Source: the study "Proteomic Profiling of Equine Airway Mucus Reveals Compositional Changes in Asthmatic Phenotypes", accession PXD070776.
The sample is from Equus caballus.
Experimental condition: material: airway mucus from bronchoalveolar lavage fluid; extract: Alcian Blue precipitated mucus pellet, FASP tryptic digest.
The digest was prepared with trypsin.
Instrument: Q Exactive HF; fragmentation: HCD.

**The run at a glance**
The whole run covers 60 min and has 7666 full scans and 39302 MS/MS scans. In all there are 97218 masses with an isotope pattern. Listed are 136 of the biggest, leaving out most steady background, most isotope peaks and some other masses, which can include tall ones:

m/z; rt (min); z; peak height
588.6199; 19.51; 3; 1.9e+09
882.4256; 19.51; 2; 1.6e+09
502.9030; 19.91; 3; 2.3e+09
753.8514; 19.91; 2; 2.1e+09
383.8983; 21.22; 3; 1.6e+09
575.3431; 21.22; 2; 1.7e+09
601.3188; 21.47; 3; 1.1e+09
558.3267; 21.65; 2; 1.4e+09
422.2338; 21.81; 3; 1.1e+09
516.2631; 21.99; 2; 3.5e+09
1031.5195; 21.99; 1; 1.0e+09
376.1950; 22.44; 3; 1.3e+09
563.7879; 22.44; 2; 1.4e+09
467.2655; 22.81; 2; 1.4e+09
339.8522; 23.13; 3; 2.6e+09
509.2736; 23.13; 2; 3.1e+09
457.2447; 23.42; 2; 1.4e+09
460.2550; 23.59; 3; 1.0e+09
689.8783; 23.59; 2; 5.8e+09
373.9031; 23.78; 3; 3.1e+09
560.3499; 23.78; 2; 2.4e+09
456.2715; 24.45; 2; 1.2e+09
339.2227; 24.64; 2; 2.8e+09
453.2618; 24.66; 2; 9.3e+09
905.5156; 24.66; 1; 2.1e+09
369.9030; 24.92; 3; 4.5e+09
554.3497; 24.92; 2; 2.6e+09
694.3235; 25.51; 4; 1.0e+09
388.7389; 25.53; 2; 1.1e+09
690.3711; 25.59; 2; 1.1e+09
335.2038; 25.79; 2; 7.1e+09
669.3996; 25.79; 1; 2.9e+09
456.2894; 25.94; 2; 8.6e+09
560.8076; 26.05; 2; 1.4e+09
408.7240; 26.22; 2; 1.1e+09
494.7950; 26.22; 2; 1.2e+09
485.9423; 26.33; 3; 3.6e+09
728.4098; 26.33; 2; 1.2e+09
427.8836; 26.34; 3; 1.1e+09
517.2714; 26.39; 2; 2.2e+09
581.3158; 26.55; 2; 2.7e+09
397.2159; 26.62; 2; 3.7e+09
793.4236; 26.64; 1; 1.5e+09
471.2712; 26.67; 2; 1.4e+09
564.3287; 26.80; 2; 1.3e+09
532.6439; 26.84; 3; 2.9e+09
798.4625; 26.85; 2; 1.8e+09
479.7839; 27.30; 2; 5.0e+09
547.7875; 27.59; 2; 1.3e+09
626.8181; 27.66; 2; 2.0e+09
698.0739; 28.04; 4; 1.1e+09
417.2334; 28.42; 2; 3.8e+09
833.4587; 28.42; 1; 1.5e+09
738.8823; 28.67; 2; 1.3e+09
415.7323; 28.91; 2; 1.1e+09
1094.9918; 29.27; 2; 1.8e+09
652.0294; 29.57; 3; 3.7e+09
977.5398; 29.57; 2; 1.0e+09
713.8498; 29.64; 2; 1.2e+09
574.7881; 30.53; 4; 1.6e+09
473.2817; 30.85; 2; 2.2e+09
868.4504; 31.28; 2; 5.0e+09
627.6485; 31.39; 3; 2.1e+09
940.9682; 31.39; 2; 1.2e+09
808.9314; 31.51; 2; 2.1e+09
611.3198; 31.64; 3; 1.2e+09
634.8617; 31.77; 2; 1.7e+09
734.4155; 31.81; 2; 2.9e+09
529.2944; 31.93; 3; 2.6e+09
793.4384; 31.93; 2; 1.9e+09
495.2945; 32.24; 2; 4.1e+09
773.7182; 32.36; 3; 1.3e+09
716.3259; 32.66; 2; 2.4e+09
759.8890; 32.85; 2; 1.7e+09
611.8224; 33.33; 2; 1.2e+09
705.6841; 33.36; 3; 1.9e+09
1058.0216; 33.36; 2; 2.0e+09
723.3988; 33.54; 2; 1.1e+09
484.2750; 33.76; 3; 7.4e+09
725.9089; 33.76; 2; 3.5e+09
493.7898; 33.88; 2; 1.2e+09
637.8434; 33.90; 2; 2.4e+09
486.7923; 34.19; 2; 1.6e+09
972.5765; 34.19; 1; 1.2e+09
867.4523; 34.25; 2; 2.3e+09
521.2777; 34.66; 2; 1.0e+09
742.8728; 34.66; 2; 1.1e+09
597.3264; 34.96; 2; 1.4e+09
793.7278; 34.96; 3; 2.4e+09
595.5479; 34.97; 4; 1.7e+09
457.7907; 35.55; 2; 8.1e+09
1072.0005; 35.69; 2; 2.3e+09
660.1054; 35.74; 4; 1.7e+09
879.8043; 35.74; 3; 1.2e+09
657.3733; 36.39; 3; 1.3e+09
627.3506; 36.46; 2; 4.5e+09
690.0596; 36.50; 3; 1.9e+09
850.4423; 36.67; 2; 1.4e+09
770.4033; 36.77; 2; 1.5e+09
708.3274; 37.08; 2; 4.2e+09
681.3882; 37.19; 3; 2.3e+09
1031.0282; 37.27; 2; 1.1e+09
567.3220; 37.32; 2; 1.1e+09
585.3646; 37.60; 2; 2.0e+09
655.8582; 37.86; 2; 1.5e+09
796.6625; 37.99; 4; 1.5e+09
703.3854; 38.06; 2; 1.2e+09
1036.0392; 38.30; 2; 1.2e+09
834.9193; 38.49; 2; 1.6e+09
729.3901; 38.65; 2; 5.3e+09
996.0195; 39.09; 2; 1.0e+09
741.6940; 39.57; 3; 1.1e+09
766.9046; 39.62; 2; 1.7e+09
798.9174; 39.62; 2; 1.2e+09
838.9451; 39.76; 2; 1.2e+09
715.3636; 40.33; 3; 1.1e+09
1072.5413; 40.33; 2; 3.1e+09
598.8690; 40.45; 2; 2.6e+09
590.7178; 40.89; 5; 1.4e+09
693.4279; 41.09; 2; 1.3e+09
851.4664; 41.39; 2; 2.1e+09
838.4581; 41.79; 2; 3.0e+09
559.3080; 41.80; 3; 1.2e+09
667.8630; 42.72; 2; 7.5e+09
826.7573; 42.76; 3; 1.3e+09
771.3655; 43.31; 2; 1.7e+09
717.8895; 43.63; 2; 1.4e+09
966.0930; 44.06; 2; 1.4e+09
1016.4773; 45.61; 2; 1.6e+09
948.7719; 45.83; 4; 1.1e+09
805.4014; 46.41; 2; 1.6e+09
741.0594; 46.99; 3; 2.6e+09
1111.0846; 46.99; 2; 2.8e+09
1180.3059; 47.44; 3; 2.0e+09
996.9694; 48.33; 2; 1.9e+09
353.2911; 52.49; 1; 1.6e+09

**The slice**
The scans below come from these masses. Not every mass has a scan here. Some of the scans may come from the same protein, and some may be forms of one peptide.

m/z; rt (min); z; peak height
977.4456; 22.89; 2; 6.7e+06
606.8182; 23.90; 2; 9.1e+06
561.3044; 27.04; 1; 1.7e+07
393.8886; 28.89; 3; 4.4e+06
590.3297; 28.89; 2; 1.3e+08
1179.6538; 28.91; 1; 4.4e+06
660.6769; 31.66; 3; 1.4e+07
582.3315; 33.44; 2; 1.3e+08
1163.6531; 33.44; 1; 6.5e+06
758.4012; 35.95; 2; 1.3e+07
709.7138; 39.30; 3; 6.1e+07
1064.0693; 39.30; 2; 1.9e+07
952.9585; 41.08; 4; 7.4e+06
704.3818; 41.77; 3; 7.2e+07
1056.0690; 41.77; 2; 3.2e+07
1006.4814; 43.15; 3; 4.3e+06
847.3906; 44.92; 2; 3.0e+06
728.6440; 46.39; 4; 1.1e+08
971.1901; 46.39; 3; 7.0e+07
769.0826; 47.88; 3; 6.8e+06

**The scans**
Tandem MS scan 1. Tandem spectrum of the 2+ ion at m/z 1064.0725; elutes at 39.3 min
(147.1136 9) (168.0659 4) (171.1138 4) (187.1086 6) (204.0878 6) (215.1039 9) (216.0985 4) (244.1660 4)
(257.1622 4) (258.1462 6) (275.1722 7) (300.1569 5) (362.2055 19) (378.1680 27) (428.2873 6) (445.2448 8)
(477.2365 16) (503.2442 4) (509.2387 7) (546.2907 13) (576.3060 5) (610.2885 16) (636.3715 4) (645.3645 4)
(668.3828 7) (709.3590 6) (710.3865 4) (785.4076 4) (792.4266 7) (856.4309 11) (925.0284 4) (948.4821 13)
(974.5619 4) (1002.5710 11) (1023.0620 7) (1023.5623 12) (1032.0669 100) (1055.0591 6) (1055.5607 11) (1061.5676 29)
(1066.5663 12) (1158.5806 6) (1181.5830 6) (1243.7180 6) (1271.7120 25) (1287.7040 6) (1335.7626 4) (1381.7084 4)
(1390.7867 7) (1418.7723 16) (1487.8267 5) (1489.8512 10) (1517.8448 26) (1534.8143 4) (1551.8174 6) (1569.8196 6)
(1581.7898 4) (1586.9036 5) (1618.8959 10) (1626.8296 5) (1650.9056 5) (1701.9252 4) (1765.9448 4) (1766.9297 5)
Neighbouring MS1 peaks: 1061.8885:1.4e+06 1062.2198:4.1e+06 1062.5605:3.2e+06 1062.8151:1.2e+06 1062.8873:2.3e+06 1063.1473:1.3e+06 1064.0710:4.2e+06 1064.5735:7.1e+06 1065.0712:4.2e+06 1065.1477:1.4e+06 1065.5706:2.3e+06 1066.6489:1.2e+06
Match: DVYVVTDRIPIFVTM[Oxidation]SQK
Probability correct: 0.99
Lower-ranked matches: n/a
Source protein: Transmembrane glycoprotein NMB (GPNMB, A0A3Q2KSV4)
Fragment assignments: precursor-64(2+) (1032.07), b9 (1061.57), b3 (378.17), b13 (1517.84), b11 (1271.71), y3 (362.21), b4 (477.24), b12 (1418.77), y5 (610.29), y5-64 (546.29), b8 (948.48), y9 (1066.57), y9-64 (1002.57), precursor-17(2+) (1055.56), y7 (856.43), a13 (1489.85), b14 (1618.90), y1 (147.11), b2 (215.10), y4-64 (445.24), y7-64 (792.43), y2 (275.17), y4 (509.24), a12 (1390.79), y11(2+) (668.38), y2-17 (258.15), y6 (709.36), y13 (1551.82), a11 (1243.72), a2 (187.11), precursor-18(2+) (1055.06), y14 (1650.91), b5 (576.31), y14-64 (1586.90), y13-64 (1487.83), y2-18 (257.16), internal SQ (216.10), y6-64 (645.36), b15-64 (1701.93), y13-17 (1534.81), b15 (1765.94), y11 (1335.76)

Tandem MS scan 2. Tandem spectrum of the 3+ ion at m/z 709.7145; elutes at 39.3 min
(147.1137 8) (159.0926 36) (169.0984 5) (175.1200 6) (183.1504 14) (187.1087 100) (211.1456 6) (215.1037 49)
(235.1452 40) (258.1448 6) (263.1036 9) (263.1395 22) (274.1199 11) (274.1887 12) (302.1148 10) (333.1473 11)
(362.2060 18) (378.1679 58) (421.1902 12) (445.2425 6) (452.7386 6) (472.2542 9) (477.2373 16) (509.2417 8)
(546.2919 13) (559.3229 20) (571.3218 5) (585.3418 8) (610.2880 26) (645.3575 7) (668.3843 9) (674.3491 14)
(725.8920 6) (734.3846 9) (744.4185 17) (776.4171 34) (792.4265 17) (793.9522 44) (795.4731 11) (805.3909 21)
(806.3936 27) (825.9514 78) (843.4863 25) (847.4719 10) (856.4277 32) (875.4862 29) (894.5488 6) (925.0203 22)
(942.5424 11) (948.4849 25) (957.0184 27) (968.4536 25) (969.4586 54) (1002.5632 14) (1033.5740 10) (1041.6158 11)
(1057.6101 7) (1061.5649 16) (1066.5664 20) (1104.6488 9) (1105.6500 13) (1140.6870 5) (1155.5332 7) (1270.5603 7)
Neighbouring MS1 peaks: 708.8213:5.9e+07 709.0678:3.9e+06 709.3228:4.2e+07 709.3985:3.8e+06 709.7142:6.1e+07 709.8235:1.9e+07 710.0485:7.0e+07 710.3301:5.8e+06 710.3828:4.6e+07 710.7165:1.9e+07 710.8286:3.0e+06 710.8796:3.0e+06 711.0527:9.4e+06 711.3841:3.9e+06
The same neutral mass as scan 1, at another charge and at about the same time. Recurring here: scan 1's b9, y1, y3, y4, y5, y7, y9 and y11(2+).
Match: DVYVVTDRIPIFVTM[Oxidation]SQK
Probability correct: 0.99
Lower-ranked matches: n/a
Source protein: Transmembrane glycoprotein NMB (GPNMB, A0A3Q2KSV4)
Fragment assignments: a2 (187.11), y14(2+) (825.95), b3 (378.17), b2 (215.10), y14-64(2+) (793.95), internal VY-28 (235.15), y13(2+) (776.42), y7 (856.43), y15(2+) (875.49), y16(2+) (957.02), y5 (610.29), b8 (948.48), y15-64(2+) (843.49), internal VY (263.14), y16-64(2+) (925.02), y9 (1066.57), y3 (362.21), y13-64(2+) (744.42), y7-64 (792.43), b4 (477.24), b9 (1061.56), y9-64 (1002.56), internal IP-28 (183.15), y5-64 (546.29), a9 (1033.57), y11(2+) (668.38), internal VTDR (472.25), y1 (147.11), y4 (509.24), y6-64 (645.36), y12(2+) (725.89), y4-64 (445.24), internal IP (211.15), y2-17 (258.14)
Apparently also in the isolation window: FNWYMDGVEVR (2+, m/z 708.33): y1 (175.12), y2 (274.19), y5 (559.32), y6 (674.35), y7 (805.39), y8 (968.45)

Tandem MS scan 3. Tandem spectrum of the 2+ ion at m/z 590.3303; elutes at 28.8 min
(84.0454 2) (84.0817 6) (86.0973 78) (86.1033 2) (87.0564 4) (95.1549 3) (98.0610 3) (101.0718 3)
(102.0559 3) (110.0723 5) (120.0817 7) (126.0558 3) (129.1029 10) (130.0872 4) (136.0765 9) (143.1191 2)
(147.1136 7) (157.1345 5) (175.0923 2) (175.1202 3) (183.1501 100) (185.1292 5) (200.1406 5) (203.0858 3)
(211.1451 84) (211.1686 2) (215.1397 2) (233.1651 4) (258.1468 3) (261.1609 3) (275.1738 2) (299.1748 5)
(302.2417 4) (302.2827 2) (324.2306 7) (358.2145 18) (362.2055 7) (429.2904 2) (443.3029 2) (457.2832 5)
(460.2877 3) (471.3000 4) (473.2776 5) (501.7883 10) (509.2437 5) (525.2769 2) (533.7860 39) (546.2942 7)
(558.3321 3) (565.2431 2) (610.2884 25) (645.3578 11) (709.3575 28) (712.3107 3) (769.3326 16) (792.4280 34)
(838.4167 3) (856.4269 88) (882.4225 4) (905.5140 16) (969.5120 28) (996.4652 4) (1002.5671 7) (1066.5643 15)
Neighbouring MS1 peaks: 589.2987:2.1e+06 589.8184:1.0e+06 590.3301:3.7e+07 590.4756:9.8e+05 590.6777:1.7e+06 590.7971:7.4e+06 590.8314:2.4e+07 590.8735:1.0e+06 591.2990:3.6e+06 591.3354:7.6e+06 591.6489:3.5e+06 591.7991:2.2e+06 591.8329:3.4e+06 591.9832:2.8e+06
Against scan 2, this peptide measures about 947.48 Da lighter. The peaks in common include that scan's y1, y3, y4, y5, y7 and y9.
Match: IPIFVTM[Oxidation]SQK
Probability correct: 0.99
Lower-ranked matches: n/a
Source protein: Transmembrane glycoprotein NMB (GPNMB, A0A3Q2KSV4)
Fragment assignments: a2 (183.15), y7 (856.43), b2 (211.15), L/I immonium (86.10), y9(2+) (533.79), y7-64 (792.43), y6 (709.36), y8 (969.51), y5 (610.29), internal PIF (358.21), y8-64 (905.51), y9 (1066.56), y6-64 (645.36), y9-64(2+) (501.79), y1-18 (129.10), y9-64 (1002.57), y3 (362.21), F immonium (120.08), y5-64 (546.29), b3 (324.23), y1 (147.11), K-17 immonium (84.08), y4 (509.24), internal PIFV (457.28), internal IF-28 (233.17), b4 (471.30), y1-17 (130.09), precursor-64(2+) (558.33), y7-18 (838.42), Q immonium (101.07), internal IF (261.16), y2-17 (258.15), Q-17 immonium (84.05), y2 (275.17), y9-17(2+) (525.28), a4 (443.30)

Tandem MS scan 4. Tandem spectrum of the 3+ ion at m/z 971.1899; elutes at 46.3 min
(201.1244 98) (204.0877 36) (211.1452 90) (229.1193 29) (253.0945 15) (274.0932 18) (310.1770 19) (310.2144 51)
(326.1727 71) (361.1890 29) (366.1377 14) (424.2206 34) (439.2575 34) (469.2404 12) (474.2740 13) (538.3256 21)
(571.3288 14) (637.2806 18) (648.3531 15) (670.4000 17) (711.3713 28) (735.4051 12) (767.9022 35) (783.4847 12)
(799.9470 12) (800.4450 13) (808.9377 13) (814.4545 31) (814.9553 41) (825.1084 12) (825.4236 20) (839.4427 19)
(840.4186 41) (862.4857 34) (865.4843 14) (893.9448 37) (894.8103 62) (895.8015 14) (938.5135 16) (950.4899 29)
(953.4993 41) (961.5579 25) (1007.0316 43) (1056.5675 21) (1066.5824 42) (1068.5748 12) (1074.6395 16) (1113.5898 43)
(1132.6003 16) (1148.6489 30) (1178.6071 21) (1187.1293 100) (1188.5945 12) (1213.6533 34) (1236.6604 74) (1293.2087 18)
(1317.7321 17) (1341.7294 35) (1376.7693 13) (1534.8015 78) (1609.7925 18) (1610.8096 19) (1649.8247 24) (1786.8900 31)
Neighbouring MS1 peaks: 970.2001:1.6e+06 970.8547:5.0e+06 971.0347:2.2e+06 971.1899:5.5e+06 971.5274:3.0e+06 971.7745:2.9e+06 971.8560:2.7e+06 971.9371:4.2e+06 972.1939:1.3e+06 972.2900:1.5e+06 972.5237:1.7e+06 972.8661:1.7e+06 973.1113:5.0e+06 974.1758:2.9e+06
Match: DLPIVFNVLIHDPSHFLIESSINYK via the M+1 peak
Probability correct: 0.99
Lower-ranked matches: n/a
Source protein: Transmembrane glycoprotein NMB (GPNMB, A0A3Q2KSV4)
Fragment assignments: y20(2+) (1187.13), a2 (201.12), internal LP (211.15), y13 (1534.80), y21(2+) (1236.66), b3 (326.17), internal PIV (310.21), y19(2+) (1113.59), y17(2+) (1007.03), y9 (1066.58), y7 (840.42), y8 (953.50), y15(2+) (893.94), y23(2+) (1341.73), y13(2+) (767.90), y10 (1213.65), y3 (424.22), b4 (439.26), y15 (1786.89), y16(2+) (950.49), b2 (229.12), internal VFN (361.19), y6 (711.37), y14 (1649.82), y18(2+) (1056.57), b5 (538.33), y14(2+) (825.42), y2 (310.18), y22(2+) (1293.21), internal PIVFNV (670.40), internal HD (253.09), internal PIVFN (571.33), internal IVFN (474.27), b12 (1376.77)

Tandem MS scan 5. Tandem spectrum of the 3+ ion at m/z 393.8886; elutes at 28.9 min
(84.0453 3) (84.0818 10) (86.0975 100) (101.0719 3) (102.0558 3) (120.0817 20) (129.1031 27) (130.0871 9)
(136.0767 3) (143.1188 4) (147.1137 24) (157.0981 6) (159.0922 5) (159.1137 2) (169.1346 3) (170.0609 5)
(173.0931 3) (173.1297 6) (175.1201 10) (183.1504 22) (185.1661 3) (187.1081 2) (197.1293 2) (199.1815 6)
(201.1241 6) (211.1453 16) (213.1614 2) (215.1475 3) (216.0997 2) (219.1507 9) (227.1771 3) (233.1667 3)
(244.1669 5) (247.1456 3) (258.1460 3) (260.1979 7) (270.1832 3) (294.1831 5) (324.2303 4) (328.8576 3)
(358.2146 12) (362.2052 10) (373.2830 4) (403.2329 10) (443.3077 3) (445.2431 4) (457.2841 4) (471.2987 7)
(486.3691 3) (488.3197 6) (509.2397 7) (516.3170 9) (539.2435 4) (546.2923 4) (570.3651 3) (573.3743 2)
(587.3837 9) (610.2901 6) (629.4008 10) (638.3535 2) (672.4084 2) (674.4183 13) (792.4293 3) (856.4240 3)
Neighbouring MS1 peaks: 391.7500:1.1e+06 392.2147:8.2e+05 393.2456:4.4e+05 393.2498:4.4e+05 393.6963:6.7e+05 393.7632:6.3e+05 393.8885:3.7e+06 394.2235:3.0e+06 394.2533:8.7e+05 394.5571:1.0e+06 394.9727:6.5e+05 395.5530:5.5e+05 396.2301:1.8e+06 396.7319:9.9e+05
Same neutral mass as scan 3, in a different charge state and at about the same time. The peaks in common include that scan's b2, b3, b4, y1, y3, y4, y5 and y7.
Match: IPIFVTM[Oxidation]SQK
Probability correct: 0.99
Lower-ranked matches: n/a
Source protein: Transmembrane glycoprotein NMB (GPNMB, A0A3Q2KSV4)
Fragment assignments: L/I immonium (86.10), y1-18 (129.10), y1 (147.11), a2 (183.15), F immonium (120.08), b2 (211.15), internal PIF (358.21), K-17 immonium (84.08), y3 (362.21), internal FV-28 (219.15), y1-17 (130.09), y4 (509.24), b4 (471.30), internal VT-28 (173.13), y5 (610.29), internal VT (201.12), b3 (324.23), internal PIFV (457.28), y4-64 (445.24), y5-64 (546.29), Q-17 immonium (84.05), internal FV (247.15), y7-64 (792.43), y2-17 (258.15), y3-17(2+) (173.09), Q immonium (101.07), y7 (856.42), b5 (570.37), internal SQ (216.10)

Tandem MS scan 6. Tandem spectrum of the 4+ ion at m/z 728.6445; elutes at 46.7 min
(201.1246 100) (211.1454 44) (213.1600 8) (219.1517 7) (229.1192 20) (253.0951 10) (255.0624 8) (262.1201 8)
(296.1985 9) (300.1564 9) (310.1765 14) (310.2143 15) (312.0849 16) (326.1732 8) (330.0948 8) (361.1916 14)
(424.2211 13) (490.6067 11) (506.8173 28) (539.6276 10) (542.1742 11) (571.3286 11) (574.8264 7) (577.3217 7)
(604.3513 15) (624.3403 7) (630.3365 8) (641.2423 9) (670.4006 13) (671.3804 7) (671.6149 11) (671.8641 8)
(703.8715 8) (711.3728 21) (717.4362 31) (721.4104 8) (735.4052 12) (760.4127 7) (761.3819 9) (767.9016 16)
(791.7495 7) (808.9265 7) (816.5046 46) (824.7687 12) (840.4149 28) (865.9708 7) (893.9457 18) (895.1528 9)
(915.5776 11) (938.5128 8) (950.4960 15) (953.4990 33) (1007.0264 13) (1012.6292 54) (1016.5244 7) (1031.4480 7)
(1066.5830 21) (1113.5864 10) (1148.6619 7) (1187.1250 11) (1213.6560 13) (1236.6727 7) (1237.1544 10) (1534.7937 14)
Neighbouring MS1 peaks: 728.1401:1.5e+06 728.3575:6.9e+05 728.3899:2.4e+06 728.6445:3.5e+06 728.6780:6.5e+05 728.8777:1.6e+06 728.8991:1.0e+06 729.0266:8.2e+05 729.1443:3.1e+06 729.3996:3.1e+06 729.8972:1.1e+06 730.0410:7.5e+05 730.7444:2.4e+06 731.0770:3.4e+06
Match: DLPIVFNVLIHDPSHFLIESSINYK via the M+1 peak
Probability correct: 0.98
Lower-ranked matches: n/a
Source protein: Transmembrane glycoprotein NMB (GPNMB, A0A3Q2KSV4)
Fragment assignments: a2 (201.12), internal LP (211.15), y8 (953.50), y7 (840.41), y6 (711.37), y9 (1066.58), b2 (229.12), y15(2+) (893.95), y13(2+) (767.90), internal PIV (310.21), y16(2+) (950.50), internal VFN (361.19), y2 (310.18), y13 (1534.79), y3 (424.22), y17(2+) (1007.03), y10 (1213.66), y21(3+) (824.77), y20(2+) (1187.13), internal PIVFN (571.33), internal HD (253.10), y19(2+) (1113.59), internal IV (213.16), b3 (326.17), internal FN (262.12), y5 (624.34), y20(3+) (791.75)

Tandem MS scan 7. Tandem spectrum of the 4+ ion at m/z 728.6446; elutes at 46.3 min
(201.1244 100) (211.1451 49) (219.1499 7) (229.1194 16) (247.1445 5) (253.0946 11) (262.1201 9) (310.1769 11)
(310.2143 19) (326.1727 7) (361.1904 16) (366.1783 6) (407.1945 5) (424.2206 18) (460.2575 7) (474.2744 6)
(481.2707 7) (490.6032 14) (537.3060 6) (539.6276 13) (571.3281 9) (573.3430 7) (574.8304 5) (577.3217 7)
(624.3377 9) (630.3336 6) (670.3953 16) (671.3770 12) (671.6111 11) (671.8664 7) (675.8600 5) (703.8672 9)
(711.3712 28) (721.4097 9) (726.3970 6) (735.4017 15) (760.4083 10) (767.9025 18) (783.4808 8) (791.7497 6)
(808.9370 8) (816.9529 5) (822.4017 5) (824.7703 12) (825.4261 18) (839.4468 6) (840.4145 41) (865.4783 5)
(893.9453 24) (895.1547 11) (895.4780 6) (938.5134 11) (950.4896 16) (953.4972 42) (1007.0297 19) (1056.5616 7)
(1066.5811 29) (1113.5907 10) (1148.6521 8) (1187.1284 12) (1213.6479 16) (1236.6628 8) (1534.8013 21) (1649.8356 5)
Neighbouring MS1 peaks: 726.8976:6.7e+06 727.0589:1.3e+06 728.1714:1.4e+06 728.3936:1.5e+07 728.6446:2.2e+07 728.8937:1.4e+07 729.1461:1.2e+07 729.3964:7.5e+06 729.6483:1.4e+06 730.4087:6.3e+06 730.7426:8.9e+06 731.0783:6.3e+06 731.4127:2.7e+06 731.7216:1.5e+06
Match: DLPIVFNVLIHDPSHFLIESSINYK via the M+1 peak
Probability correct: 0.99
Lower-ranked matches: n/a
Source protein: Transmembrane glycoprotein NMB (GPNMB, A0A3Q2KSV4)
Fragment assignments: a2 (201.12), internal LP (211.15), y8 (953.50), y7 (840.41), y9 (1066.58), y6 (711.37), y15(2+) (893.95), y13 (1534.80), y17(2+) (1007.03), internal PIV (310.21), y13(2+) (767.90), y3 (424.22), b2 (229.12), y10 (1213.65), internal VFN (361.19), y16(2+) (950.49), internal PIVFNV (670.40), y20(2+) (1187.13), y21(3+) (824.77), y2 (310.18), internal HD (253.09), y19(2+) (1113.59), internal PIVFN (571.33), y5 (624.34), internal FN (262.12), y21(2+) (1236.66), b3 (326.17), y18(2+) (1056.56), internal VF-28 (219.15), internal VFNV (460.26), internal IVFN (474.27), y20(3+) (791.75), y4 (537.31), internal IHD (366.18), internal VF (247.14), y3-17 (407.19), y14 (1649.84), y7-18 (822.40), y11(2+) (675.86)

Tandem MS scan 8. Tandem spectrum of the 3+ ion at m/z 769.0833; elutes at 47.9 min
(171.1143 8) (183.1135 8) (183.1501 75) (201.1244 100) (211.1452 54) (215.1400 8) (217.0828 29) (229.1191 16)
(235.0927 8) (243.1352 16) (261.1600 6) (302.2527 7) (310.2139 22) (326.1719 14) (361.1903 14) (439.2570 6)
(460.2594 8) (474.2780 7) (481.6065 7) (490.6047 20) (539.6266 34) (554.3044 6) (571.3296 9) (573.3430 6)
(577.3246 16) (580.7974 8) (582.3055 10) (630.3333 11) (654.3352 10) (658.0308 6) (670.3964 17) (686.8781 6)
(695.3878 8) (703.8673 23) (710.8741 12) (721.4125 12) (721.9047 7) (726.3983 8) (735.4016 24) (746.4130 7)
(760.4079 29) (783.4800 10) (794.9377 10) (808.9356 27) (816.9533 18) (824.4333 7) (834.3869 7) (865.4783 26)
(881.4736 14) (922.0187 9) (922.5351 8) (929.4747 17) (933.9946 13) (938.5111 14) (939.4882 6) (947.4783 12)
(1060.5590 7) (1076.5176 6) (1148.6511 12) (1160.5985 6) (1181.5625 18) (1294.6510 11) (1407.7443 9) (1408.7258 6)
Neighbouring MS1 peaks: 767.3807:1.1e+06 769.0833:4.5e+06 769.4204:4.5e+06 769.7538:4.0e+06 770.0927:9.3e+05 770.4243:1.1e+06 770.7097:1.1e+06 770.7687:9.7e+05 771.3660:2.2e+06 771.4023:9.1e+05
Match: DLPIVFNVLIHDPSHFLIES
Probability correct: 0.90
Lower-ranked matches: n/a
Source protein: Transmembrane glycoprotein NMB (GPNMB, A0A3Q2KSV4)
Fragment assignments: a2 (201.12), y2-18 (217.08), internal PIV (310.21), y10 (1181.56), y8 (929.47), internal PIVFNV (670.40), b2 (229.12), b8-17 (881.47), b3 (326.17), internal VFN (361.19), y16(2+) (933.99), y11 (1294.65), internal PSHFL (582.31), y12 (1407.74), internal PIVFN (571.33), internal PSHFLI (695.39), y2 (235.09), internal VFNV (460.26), b4 (439.26)

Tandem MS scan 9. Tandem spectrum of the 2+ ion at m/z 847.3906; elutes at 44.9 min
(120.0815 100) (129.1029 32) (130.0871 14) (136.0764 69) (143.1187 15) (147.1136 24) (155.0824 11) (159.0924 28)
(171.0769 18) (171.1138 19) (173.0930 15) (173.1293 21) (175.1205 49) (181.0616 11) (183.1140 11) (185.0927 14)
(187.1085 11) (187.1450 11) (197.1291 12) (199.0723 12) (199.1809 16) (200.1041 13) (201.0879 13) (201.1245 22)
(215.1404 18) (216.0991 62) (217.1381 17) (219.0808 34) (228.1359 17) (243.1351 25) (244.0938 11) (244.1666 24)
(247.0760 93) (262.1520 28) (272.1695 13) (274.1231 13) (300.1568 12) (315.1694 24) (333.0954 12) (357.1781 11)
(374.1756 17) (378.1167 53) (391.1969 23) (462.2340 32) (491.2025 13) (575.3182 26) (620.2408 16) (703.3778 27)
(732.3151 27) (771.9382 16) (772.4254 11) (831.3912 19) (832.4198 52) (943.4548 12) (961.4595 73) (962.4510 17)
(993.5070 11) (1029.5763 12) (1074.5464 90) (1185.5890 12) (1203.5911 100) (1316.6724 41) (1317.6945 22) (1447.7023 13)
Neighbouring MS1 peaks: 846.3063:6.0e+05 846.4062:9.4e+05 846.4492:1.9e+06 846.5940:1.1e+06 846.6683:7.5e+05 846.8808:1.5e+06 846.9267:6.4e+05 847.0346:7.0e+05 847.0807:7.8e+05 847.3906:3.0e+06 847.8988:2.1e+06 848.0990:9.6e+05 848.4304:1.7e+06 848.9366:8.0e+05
Match: DMMLELEEQLAESR
Probability correct: 0.90
Lower-ranked matches: n/a
Source protein: LRR binding FLII interacting protein 1 (LRRFIP1, F6YGR4)
Fragment assignments: y10 (1203.59), b2 (247.08), y9 (1074.55), y8 (961.46), b3 (378.12), y7 (832.42), y1 (175.12), y11 (1316.67), a2 (219.08), y4 (462.23), y2 (262.15), y6 (703.38), y5 (575.32), internal LE (243.14), y3 (391.20), internal LE-28 (215.14), internal MLE (374.18), b5 (620.24), internal AE-28 (173.09), b4 (491.20), y12 (1447.70), internal AE (201.09), y10-18 (1185.59), y8-18 (943.45)

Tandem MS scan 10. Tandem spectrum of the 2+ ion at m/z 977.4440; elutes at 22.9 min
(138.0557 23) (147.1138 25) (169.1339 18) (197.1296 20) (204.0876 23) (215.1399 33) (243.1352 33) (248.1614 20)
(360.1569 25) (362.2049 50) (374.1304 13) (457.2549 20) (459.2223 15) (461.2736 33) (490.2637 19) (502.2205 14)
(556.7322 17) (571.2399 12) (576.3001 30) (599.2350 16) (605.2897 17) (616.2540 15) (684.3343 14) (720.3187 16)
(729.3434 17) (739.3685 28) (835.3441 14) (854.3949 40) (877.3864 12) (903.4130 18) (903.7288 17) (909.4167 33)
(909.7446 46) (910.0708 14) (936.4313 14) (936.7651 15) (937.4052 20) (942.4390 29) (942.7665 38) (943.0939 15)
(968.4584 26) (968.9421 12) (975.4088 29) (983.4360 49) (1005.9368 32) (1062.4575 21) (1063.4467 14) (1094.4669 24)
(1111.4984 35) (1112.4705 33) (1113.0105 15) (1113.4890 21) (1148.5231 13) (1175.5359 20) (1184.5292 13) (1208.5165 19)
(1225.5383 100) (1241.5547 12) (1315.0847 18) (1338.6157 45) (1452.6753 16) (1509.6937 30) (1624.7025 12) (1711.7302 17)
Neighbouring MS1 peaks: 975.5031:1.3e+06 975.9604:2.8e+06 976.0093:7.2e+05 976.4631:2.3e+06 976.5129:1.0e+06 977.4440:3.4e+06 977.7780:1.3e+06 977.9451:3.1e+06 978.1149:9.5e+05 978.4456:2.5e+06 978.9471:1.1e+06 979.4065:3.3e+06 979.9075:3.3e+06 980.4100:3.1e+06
Match: IESDGNLNQEDYDVNTK
Probability correct: 0.99
Lower-ranked matches: n/a
Source protein: LRR binding FLII interacting protein 1 (LRRFIP1, F6YGR4)
Fragment assignments: y10 (1225.54), y3 (362.20), y8 (983.44), y11 (1338.62), y7 (854.39), y9 (1111.50), b2 (243.14), y4 (461.27), a2 (215.14), y5 (576.30), y13 (1509.69), y6 (739.37), y1 (147.11), y9-17 (1094.47), y2 (248.16), y10-17 (1208.52), b7 (729.34), y15 (1711.73), b6-17 (599.24), y12 (1452.68), b6 (616.25), b5 (502.22), internal SDGN (374.13), precursor-17(2+) (968.94), y14 (1624.70)

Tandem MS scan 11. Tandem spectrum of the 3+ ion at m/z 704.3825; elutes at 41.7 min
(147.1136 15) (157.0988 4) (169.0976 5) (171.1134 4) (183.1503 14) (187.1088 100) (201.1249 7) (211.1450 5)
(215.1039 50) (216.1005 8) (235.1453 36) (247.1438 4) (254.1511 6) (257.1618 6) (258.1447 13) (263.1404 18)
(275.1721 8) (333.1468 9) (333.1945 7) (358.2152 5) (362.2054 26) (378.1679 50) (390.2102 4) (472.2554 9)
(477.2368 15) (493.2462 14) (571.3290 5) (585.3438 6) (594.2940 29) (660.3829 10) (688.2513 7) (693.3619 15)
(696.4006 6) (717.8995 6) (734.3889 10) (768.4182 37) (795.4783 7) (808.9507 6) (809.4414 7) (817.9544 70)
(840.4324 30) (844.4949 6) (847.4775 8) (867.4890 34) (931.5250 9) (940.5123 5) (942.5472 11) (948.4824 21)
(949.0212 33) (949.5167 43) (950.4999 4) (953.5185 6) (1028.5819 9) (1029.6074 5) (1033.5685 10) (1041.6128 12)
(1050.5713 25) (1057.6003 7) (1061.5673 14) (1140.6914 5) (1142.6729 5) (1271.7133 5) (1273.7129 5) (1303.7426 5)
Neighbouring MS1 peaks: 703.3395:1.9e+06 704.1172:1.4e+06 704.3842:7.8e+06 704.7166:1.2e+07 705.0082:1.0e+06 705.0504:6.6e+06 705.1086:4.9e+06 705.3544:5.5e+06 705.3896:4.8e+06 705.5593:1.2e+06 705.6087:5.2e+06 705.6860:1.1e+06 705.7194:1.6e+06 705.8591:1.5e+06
Against scan 2, this peptide measures about 16.00 Da lighter. Shared peaks include scan 2's b2, b3, b4, b8, b9, y1 and y3. Shifted by that mass, divided by the ion's charge: scan 2's y4 to 493.25, y5 to 594.29, y7 to 840.43, y9 to 1050.57, y11(2+) to 660.38.
Match: DVYVVTDRIPIFVTMSQK
Probability correct: 0.99
Lower-ranked matches: n/a
Source protein: Transmembrane glycoprotein NMB (GPNMB, A0A3Q2KSV4)
Fragment assignments: a2 (187.11), y14(2+) (817.95), b2 (215.10), b3 (378.17), y16(2+) 13C (949.52), y13(2+) (768.42), internal VY-28 (235.15), y15(2+) (867.49), y16(2+) (949.02), y7 (840.43), y5 (594.29), y3 (362.21), y9 (1050.57), b8 (948.48), internal VY (263.14), y6 (693.36), b4 (477.24), y1 (147.11), internal IP-28 (183.15), b9 (1061.57), y4 (493.25), y2-17 (258.14), a9 (1033.57), y11(2+) (660.38), internal VTDR (472.26), y2 (275.17), internal SQ (216.10), y14-17(2+) (809.44), internal VT (201.12), y12(2+) (717.90), y2-18 (257.16), y8 (953.52), y14-18(2+) (808.95), internal PIF (358.22), b11 (1271.71), internal IP (211.15), y16-17(2+) (940.51), internal FV (247.14)

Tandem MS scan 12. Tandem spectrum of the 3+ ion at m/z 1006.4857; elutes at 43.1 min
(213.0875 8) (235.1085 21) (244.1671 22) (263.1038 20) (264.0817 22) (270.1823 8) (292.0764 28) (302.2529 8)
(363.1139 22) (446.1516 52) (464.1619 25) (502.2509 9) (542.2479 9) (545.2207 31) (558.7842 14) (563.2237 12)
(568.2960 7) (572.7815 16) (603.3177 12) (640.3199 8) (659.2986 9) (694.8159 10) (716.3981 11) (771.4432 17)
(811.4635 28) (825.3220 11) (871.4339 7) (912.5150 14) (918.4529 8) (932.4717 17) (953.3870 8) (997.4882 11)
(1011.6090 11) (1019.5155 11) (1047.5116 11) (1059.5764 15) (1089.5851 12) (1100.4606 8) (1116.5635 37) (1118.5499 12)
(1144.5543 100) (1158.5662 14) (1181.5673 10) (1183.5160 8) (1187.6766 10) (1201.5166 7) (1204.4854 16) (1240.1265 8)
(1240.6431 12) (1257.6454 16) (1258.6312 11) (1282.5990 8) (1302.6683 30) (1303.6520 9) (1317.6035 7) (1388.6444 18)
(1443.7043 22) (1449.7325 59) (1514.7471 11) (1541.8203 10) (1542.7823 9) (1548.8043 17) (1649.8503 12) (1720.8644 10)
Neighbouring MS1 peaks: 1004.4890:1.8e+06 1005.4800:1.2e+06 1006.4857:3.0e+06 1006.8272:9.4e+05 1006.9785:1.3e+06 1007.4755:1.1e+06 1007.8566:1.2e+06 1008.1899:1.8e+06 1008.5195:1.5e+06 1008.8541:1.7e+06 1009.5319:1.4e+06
Match: ISDSNSLENDELALAGELPDSEIGEEIR via the M+2 peak
Probability correct: 0.90
Lower-ranked matches: n/a
Source protein: LRR binding FLII interacting protein 1 (LRRFIP1, F6YGR4)
Fragment assignments: y10 (1144.55), y13 (1443.70), b13 (1388.64), y8 (932.47), b11 (1204.49), y10(2+) (572.78), y11 (1257.65), y5 (603.32), y14 (1514.75), y9 (1047.51), y19-18(2+) (1019.52), y6 (716.40), internal PDSEI (542.25), b12 (1317.60)

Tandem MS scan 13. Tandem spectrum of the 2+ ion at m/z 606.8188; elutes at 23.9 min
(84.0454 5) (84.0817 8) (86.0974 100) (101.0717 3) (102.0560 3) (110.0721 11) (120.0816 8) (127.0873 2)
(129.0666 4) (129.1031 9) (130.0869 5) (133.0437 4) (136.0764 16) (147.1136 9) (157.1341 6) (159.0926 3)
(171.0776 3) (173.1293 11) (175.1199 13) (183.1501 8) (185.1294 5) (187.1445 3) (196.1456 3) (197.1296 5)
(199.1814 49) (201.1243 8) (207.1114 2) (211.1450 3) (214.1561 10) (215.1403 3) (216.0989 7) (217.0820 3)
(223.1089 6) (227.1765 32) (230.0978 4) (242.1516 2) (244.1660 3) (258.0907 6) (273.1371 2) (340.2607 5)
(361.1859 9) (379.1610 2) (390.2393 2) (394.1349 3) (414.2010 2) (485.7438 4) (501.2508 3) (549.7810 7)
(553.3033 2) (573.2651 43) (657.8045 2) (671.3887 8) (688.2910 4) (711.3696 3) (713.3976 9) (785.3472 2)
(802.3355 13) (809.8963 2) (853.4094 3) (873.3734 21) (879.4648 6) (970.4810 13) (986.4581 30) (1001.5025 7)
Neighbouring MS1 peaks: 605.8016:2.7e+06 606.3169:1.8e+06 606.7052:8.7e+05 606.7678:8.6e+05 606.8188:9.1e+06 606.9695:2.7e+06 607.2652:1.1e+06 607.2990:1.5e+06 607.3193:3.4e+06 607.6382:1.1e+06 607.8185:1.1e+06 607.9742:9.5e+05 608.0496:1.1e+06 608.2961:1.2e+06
Match: IILANDPDADR
Probability correct: 0.99
Lower-ranked matches: n/a
Source protein: Phosphoglucomutase 2 (PGM2, A0A3Q2GWI8)
Fragment assignments: L/I immonium (86.10), a2 (199.18), y5 (573.27), b2 (227.18), y9 (986.46), y8 (873.37), y1 (175.12), y7 (802.34), y3 (361.19), internal LA-28 (157.13), b3 (340.26), internal LA (185.13), y6 (688.29), internal LAND (414.20)
Apparently also in the isolation window: LSLEGDHSTPASAYGSVK (3+, m/z 606.97): y1 (147.11), b2 (201.12), y4 (390.24), y5 (553.30), y7 (711.37), y9 (879.46)

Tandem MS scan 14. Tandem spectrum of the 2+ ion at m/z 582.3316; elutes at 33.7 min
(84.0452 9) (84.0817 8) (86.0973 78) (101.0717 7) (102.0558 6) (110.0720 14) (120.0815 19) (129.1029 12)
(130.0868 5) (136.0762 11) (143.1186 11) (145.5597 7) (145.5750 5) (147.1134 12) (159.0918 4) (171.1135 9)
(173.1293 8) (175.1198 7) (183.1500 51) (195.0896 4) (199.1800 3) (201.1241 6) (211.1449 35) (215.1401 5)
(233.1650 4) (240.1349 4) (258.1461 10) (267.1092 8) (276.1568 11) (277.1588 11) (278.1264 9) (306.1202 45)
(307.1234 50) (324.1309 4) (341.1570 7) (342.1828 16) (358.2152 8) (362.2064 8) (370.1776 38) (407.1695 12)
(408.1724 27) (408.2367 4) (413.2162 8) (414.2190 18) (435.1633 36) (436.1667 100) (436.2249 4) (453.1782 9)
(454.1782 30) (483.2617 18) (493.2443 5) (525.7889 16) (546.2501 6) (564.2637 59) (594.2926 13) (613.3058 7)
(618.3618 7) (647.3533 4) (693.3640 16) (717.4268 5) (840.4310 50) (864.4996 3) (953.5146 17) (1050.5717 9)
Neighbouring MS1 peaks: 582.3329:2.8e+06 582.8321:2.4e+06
Relative to scan 5, the neutral mass is about 16.00 Da lighter. Shared peaks include that scan's b2, y1 and y3. Moved by the same mass: scan 5's y4 to 493.24, y5 to 594.29, y7 to 840.43.
Match: IPIFVTMSQK
Probability correct: 0.99
Lower-ranked matches: n/a
Source protein: Transmembrane glycoprotein NMB (GPNMB, A0A3Q2KSV4)
Fragment assignments: L/I immonium (86.10), a2 (183.15), y7 (840.43), b2 (211.14), F immonium (120.08), y8 (953.51), y9(2+) (525.79), y6 (693.36), y5 (594.29), y1-18 (129.10), y1 (147.11), y2-17 (258.15), Q-17 immonium (84.05), y9 (1050.57), internal PIF (358.22), K-17 immonium (84.08), y3 (362.21), Q immonium (101.07), y4 (493.24), y1-17 (130.09)

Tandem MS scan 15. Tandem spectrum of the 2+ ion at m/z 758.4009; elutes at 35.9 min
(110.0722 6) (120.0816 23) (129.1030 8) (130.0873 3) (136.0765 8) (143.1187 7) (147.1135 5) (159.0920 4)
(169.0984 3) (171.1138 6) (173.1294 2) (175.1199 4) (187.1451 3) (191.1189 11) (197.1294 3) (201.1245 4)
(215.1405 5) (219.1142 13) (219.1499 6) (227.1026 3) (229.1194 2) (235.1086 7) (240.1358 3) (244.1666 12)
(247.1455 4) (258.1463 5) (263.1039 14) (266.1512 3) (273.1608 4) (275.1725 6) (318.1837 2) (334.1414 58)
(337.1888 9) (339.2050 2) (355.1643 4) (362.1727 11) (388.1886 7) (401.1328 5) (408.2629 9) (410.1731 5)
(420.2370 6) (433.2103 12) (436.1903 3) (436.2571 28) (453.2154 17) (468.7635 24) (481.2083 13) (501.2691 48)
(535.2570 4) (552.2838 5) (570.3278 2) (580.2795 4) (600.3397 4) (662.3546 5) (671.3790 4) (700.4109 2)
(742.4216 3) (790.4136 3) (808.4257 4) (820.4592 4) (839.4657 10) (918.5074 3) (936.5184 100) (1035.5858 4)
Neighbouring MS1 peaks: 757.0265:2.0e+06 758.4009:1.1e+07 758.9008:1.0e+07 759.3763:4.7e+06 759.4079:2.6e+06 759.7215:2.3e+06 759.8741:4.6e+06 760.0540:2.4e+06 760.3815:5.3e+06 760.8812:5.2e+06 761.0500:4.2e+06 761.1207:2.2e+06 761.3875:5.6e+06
Match: AFDFVPPAAVPEQK
Probability correct: 0.99
Lower-ranked matches: n/a
Source protein: Phosphoglucomutase 2 (PGM2, A0A3Q2GWI8)
Fragment assignments: y9 (936.52), b3 (334.14), y4 (501.27), internal PPAAV (436.26), y9(2+) (468.76), F immonium (120.08), a4 (453.22), internal FD (263.10), b4 (481.21), b2 (219.11), a2 (191.12), internal DFV (362.17), y8 (839.47), internal PPAA (337.19), y1-18 (129.10), internal FD-28 (235.11), internal AV-28 (143.12), internal FV-28 (219.15), y2 (275.17), internal AV (171.11), y8(2+) (420.24), y1 (147.11), a5 (552.28), y2-17 (258.15), internal FDF (410.17), internal FV (247.15), b5 (580.28), internal PEQ (355.16), y5 (600.34), y10 (1035.59), y6 (671.38), y9-18 (918.51), y1-17 (130.09), internal PE (227.10), internal PAA (240.14), internal PPA (266.15), internal PA (169.10), internal VP (197.13), internal PAAV (339.21)

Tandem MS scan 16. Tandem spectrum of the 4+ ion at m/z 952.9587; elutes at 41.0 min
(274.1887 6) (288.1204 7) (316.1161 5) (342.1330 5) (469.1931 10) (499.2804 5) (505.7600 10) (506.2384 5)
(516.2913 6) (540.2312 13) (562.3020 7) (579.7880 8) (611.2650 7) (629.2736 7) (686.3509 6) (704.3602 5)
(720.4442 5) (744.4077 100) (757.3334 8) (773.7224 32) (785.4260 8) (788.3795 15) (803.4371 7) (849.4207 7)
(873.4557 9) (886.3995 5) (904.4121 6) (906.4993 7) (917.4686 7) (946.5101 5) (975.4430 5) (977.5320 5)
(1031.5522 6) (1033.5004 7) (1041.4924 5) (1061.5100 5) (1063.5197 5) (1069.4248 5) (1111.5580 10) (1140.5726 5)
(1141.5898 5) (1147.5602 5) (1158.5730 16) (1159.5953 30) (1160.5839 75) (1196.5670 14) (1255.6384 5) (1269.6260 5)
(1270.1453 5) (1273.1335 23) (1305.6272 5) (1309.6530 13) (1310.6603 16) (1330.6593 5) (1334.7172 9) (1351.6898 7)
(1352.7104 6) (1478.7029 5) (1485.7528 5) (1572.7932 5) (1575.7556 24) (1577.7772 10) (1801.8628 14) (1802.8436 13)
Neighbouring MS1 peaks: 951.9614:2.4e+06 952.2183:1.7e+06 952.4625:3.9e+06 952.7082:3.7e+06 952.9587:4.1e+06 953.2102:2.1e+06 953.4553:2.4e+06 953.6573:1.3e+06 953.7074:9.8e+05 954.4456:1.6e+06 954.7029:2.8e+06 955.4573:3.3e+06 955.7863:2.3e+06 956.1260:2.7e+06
Match: EIEDAAQFATADPEPPLEELGHHIYSSDPPFEVR via the M+2 peak
Probability correct: 0.90
Lower-ranked matches: n/a
Source protein: Pyruvate dehydrogenase E1 component subunit alpha (PDHA1, F6WQM7)
Fragment assignments: y6 (744.41), y20(3+) (773.72), y22(2+) (1273.13), y11 13C (1310.66), y10 (1196.57), y11 (1309.65), b5-18 (540.23), y19(2+) (1111.56), b4-18 (469.19), b7 (757.33), b6 (629.27), internal TAD (288.12), b6-18 (611.27), y9 (1033.50), b8 (904.41), y2 (274.19), y23(2+) (1330.66), b9 (975.44), internal EDA (316.12), b8-18 (886.40), internal DPE (342.13)

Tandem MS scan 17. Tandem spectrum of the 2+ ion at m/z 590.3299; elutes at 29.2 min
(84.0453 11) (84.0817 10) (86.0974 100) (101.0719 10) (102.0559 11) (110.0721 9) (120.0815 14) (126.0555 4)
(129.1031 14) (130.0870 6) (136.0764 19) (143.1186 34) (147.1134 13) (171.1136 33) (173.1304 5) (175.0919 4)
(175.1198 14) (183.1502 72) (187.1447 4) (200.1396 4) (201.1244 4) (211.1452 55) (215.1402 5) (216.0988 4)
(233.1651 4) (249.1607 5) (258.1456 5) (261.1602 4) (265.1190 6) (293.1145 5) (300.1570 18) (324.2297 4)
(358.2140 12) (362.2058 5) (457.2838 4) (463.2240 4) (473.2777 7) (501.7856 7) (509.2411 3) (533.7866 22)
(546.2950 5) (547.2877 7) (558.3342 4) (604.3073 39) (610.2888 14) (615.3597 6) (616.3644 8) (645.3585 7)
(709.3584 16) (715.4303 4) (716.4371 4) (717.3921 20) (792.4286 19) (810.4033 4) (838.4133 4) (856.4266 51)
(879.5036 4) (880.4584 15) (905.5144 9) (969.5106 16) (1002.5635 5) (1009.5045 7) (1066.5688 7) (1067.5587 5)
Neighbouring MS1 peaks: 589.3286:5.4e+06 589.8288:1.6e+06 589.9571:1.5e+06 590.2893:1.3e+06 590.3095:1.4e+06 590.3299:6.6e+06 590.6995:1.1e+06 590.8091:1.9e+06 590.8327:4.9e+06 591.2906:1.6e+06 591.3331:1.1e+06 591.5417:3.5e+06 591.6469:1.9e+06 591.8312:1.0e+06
The same precursor as scan 3 and at about the same time. Shared peaks include scan 3's y3, y4, y5, y6, y7, y8, y9 and y9(2+).
Match: IPIFVTM[Oxidation]SQK
Probability correct: 0.99
Lower-ranked matches: n/a
Source protein: Transmembrane glycoprotein NMB (GPNMB, A0A3Q2KSV4)
Fragment assignments: L/I immonium (86.10), a2 (183.15), b2 (211.15), y7 (856.43), y9(2+) (533.79), y7-64 (792.43), y8 (969.51), y6 (709.36), F immonium (120.08), y5 (610.29), y1-18 (129.10), y1 (147.11), internal PIF (358.21), Q-17 immonium (84.05), Q immonium (101.07), K-17 immonium (84.08), y8-64 (905.51), y9 (1066.57), y9-64(2+) (501.79), y6-64 (645.36), y1-17 (130.09), y2-17 (258.15), internal VT-28 (173.13), y3 (362.21), y9-64 (1002.56), b3 (324.23), internal VT (201.12), internal SQ (216.10), y7-18 (838.41), internal PIFV (457.28), internal IF (261.16), internal PIFVT (558.33), internal IF-28 (233.17), y4 (509.24)

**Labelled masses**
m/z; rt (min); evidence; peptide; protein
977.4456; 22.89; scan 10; IESDGNLNQEDYDVNTK; LRRFIP1
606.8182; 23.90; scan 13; IILANDPDADR; PGM2
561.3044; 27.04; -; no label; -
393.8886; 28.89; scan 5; IPIFVTM[Oxidation]SQK; GPNMB
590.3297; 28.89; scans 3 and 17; IPIFVTM[Oxidation]SQK; GPNMB
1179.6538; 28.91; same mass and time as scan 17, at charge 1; IPIFVTM[Oxidation]SQK; GPNMB
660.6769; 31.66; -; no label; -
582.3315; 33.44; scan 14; IPIFVTMSQK; GPNMB
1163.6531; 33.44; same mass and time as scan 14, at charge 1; IPIFVTMSQK; GPNMB
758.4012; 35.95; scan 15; AFDFVPPAAVPEQK; PGM2
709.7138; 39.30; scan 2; DVYVVTDRIPIFVTM[Oxidation]SQK; GPNMB
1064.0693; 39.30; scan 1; DVYVVTDRIPIFVTM[Oxidation]SQK; GPNMB
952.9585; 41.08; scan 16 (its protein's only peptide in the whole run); EIEDAAQFATADPEPPLEELGHHIYSSDPPFEVR via the M+2 peak; PDHA1 (rests on one peptide)
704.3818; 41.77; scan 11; DVYVVTDRIPIFVTMSQK; GPNMB
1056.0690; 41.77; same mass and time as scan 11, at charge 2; DVYVVTDRIPIFVTMSQK; GPNMB
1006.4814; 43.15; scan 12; ISDSNSLENDELALAGELPDSEIGEEIR via the M+2 peak; LRRFIP1
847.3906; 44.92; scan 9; DMMLELEEQLAESR; LRRFIP1
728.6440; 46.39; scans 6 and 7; DLPIVFNVLIHDPSHFLIESSINYK via the M+1 peak; GPNMB
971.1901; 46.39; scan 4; DLPIVFNVLIHDPSHFLIESSINYK via the M+1 peak; GPNMB
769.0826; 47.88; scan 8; DLPIVFNVLIHDPSHFLIES; GPNMB

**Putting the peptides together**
- Scans 1, 2, 3, 4, 5, 6, 7, 8, 11, 14 and 17: 4 peptides of Transmembrane glycoprotein NMB (GPNMB, A0A3Q2KSV4). These scans cover residues 228-245 and 258-282 of its 527 residues.
- Scans 9, 10 and 12: 3 peptides of LRR binding FLII interacting protein 1 (LRRFIP1, F6YGR4). These scans cover residues 344-357, 932-948 and 1043-1070 of its 1085 residues.
- Scans 13 and 15: 2 peptides of Phosphoglucomutase 2 (PGM2, A0A3Q2GWI8). These scans cover residues 276-289 and 324-334 of its 619 residues.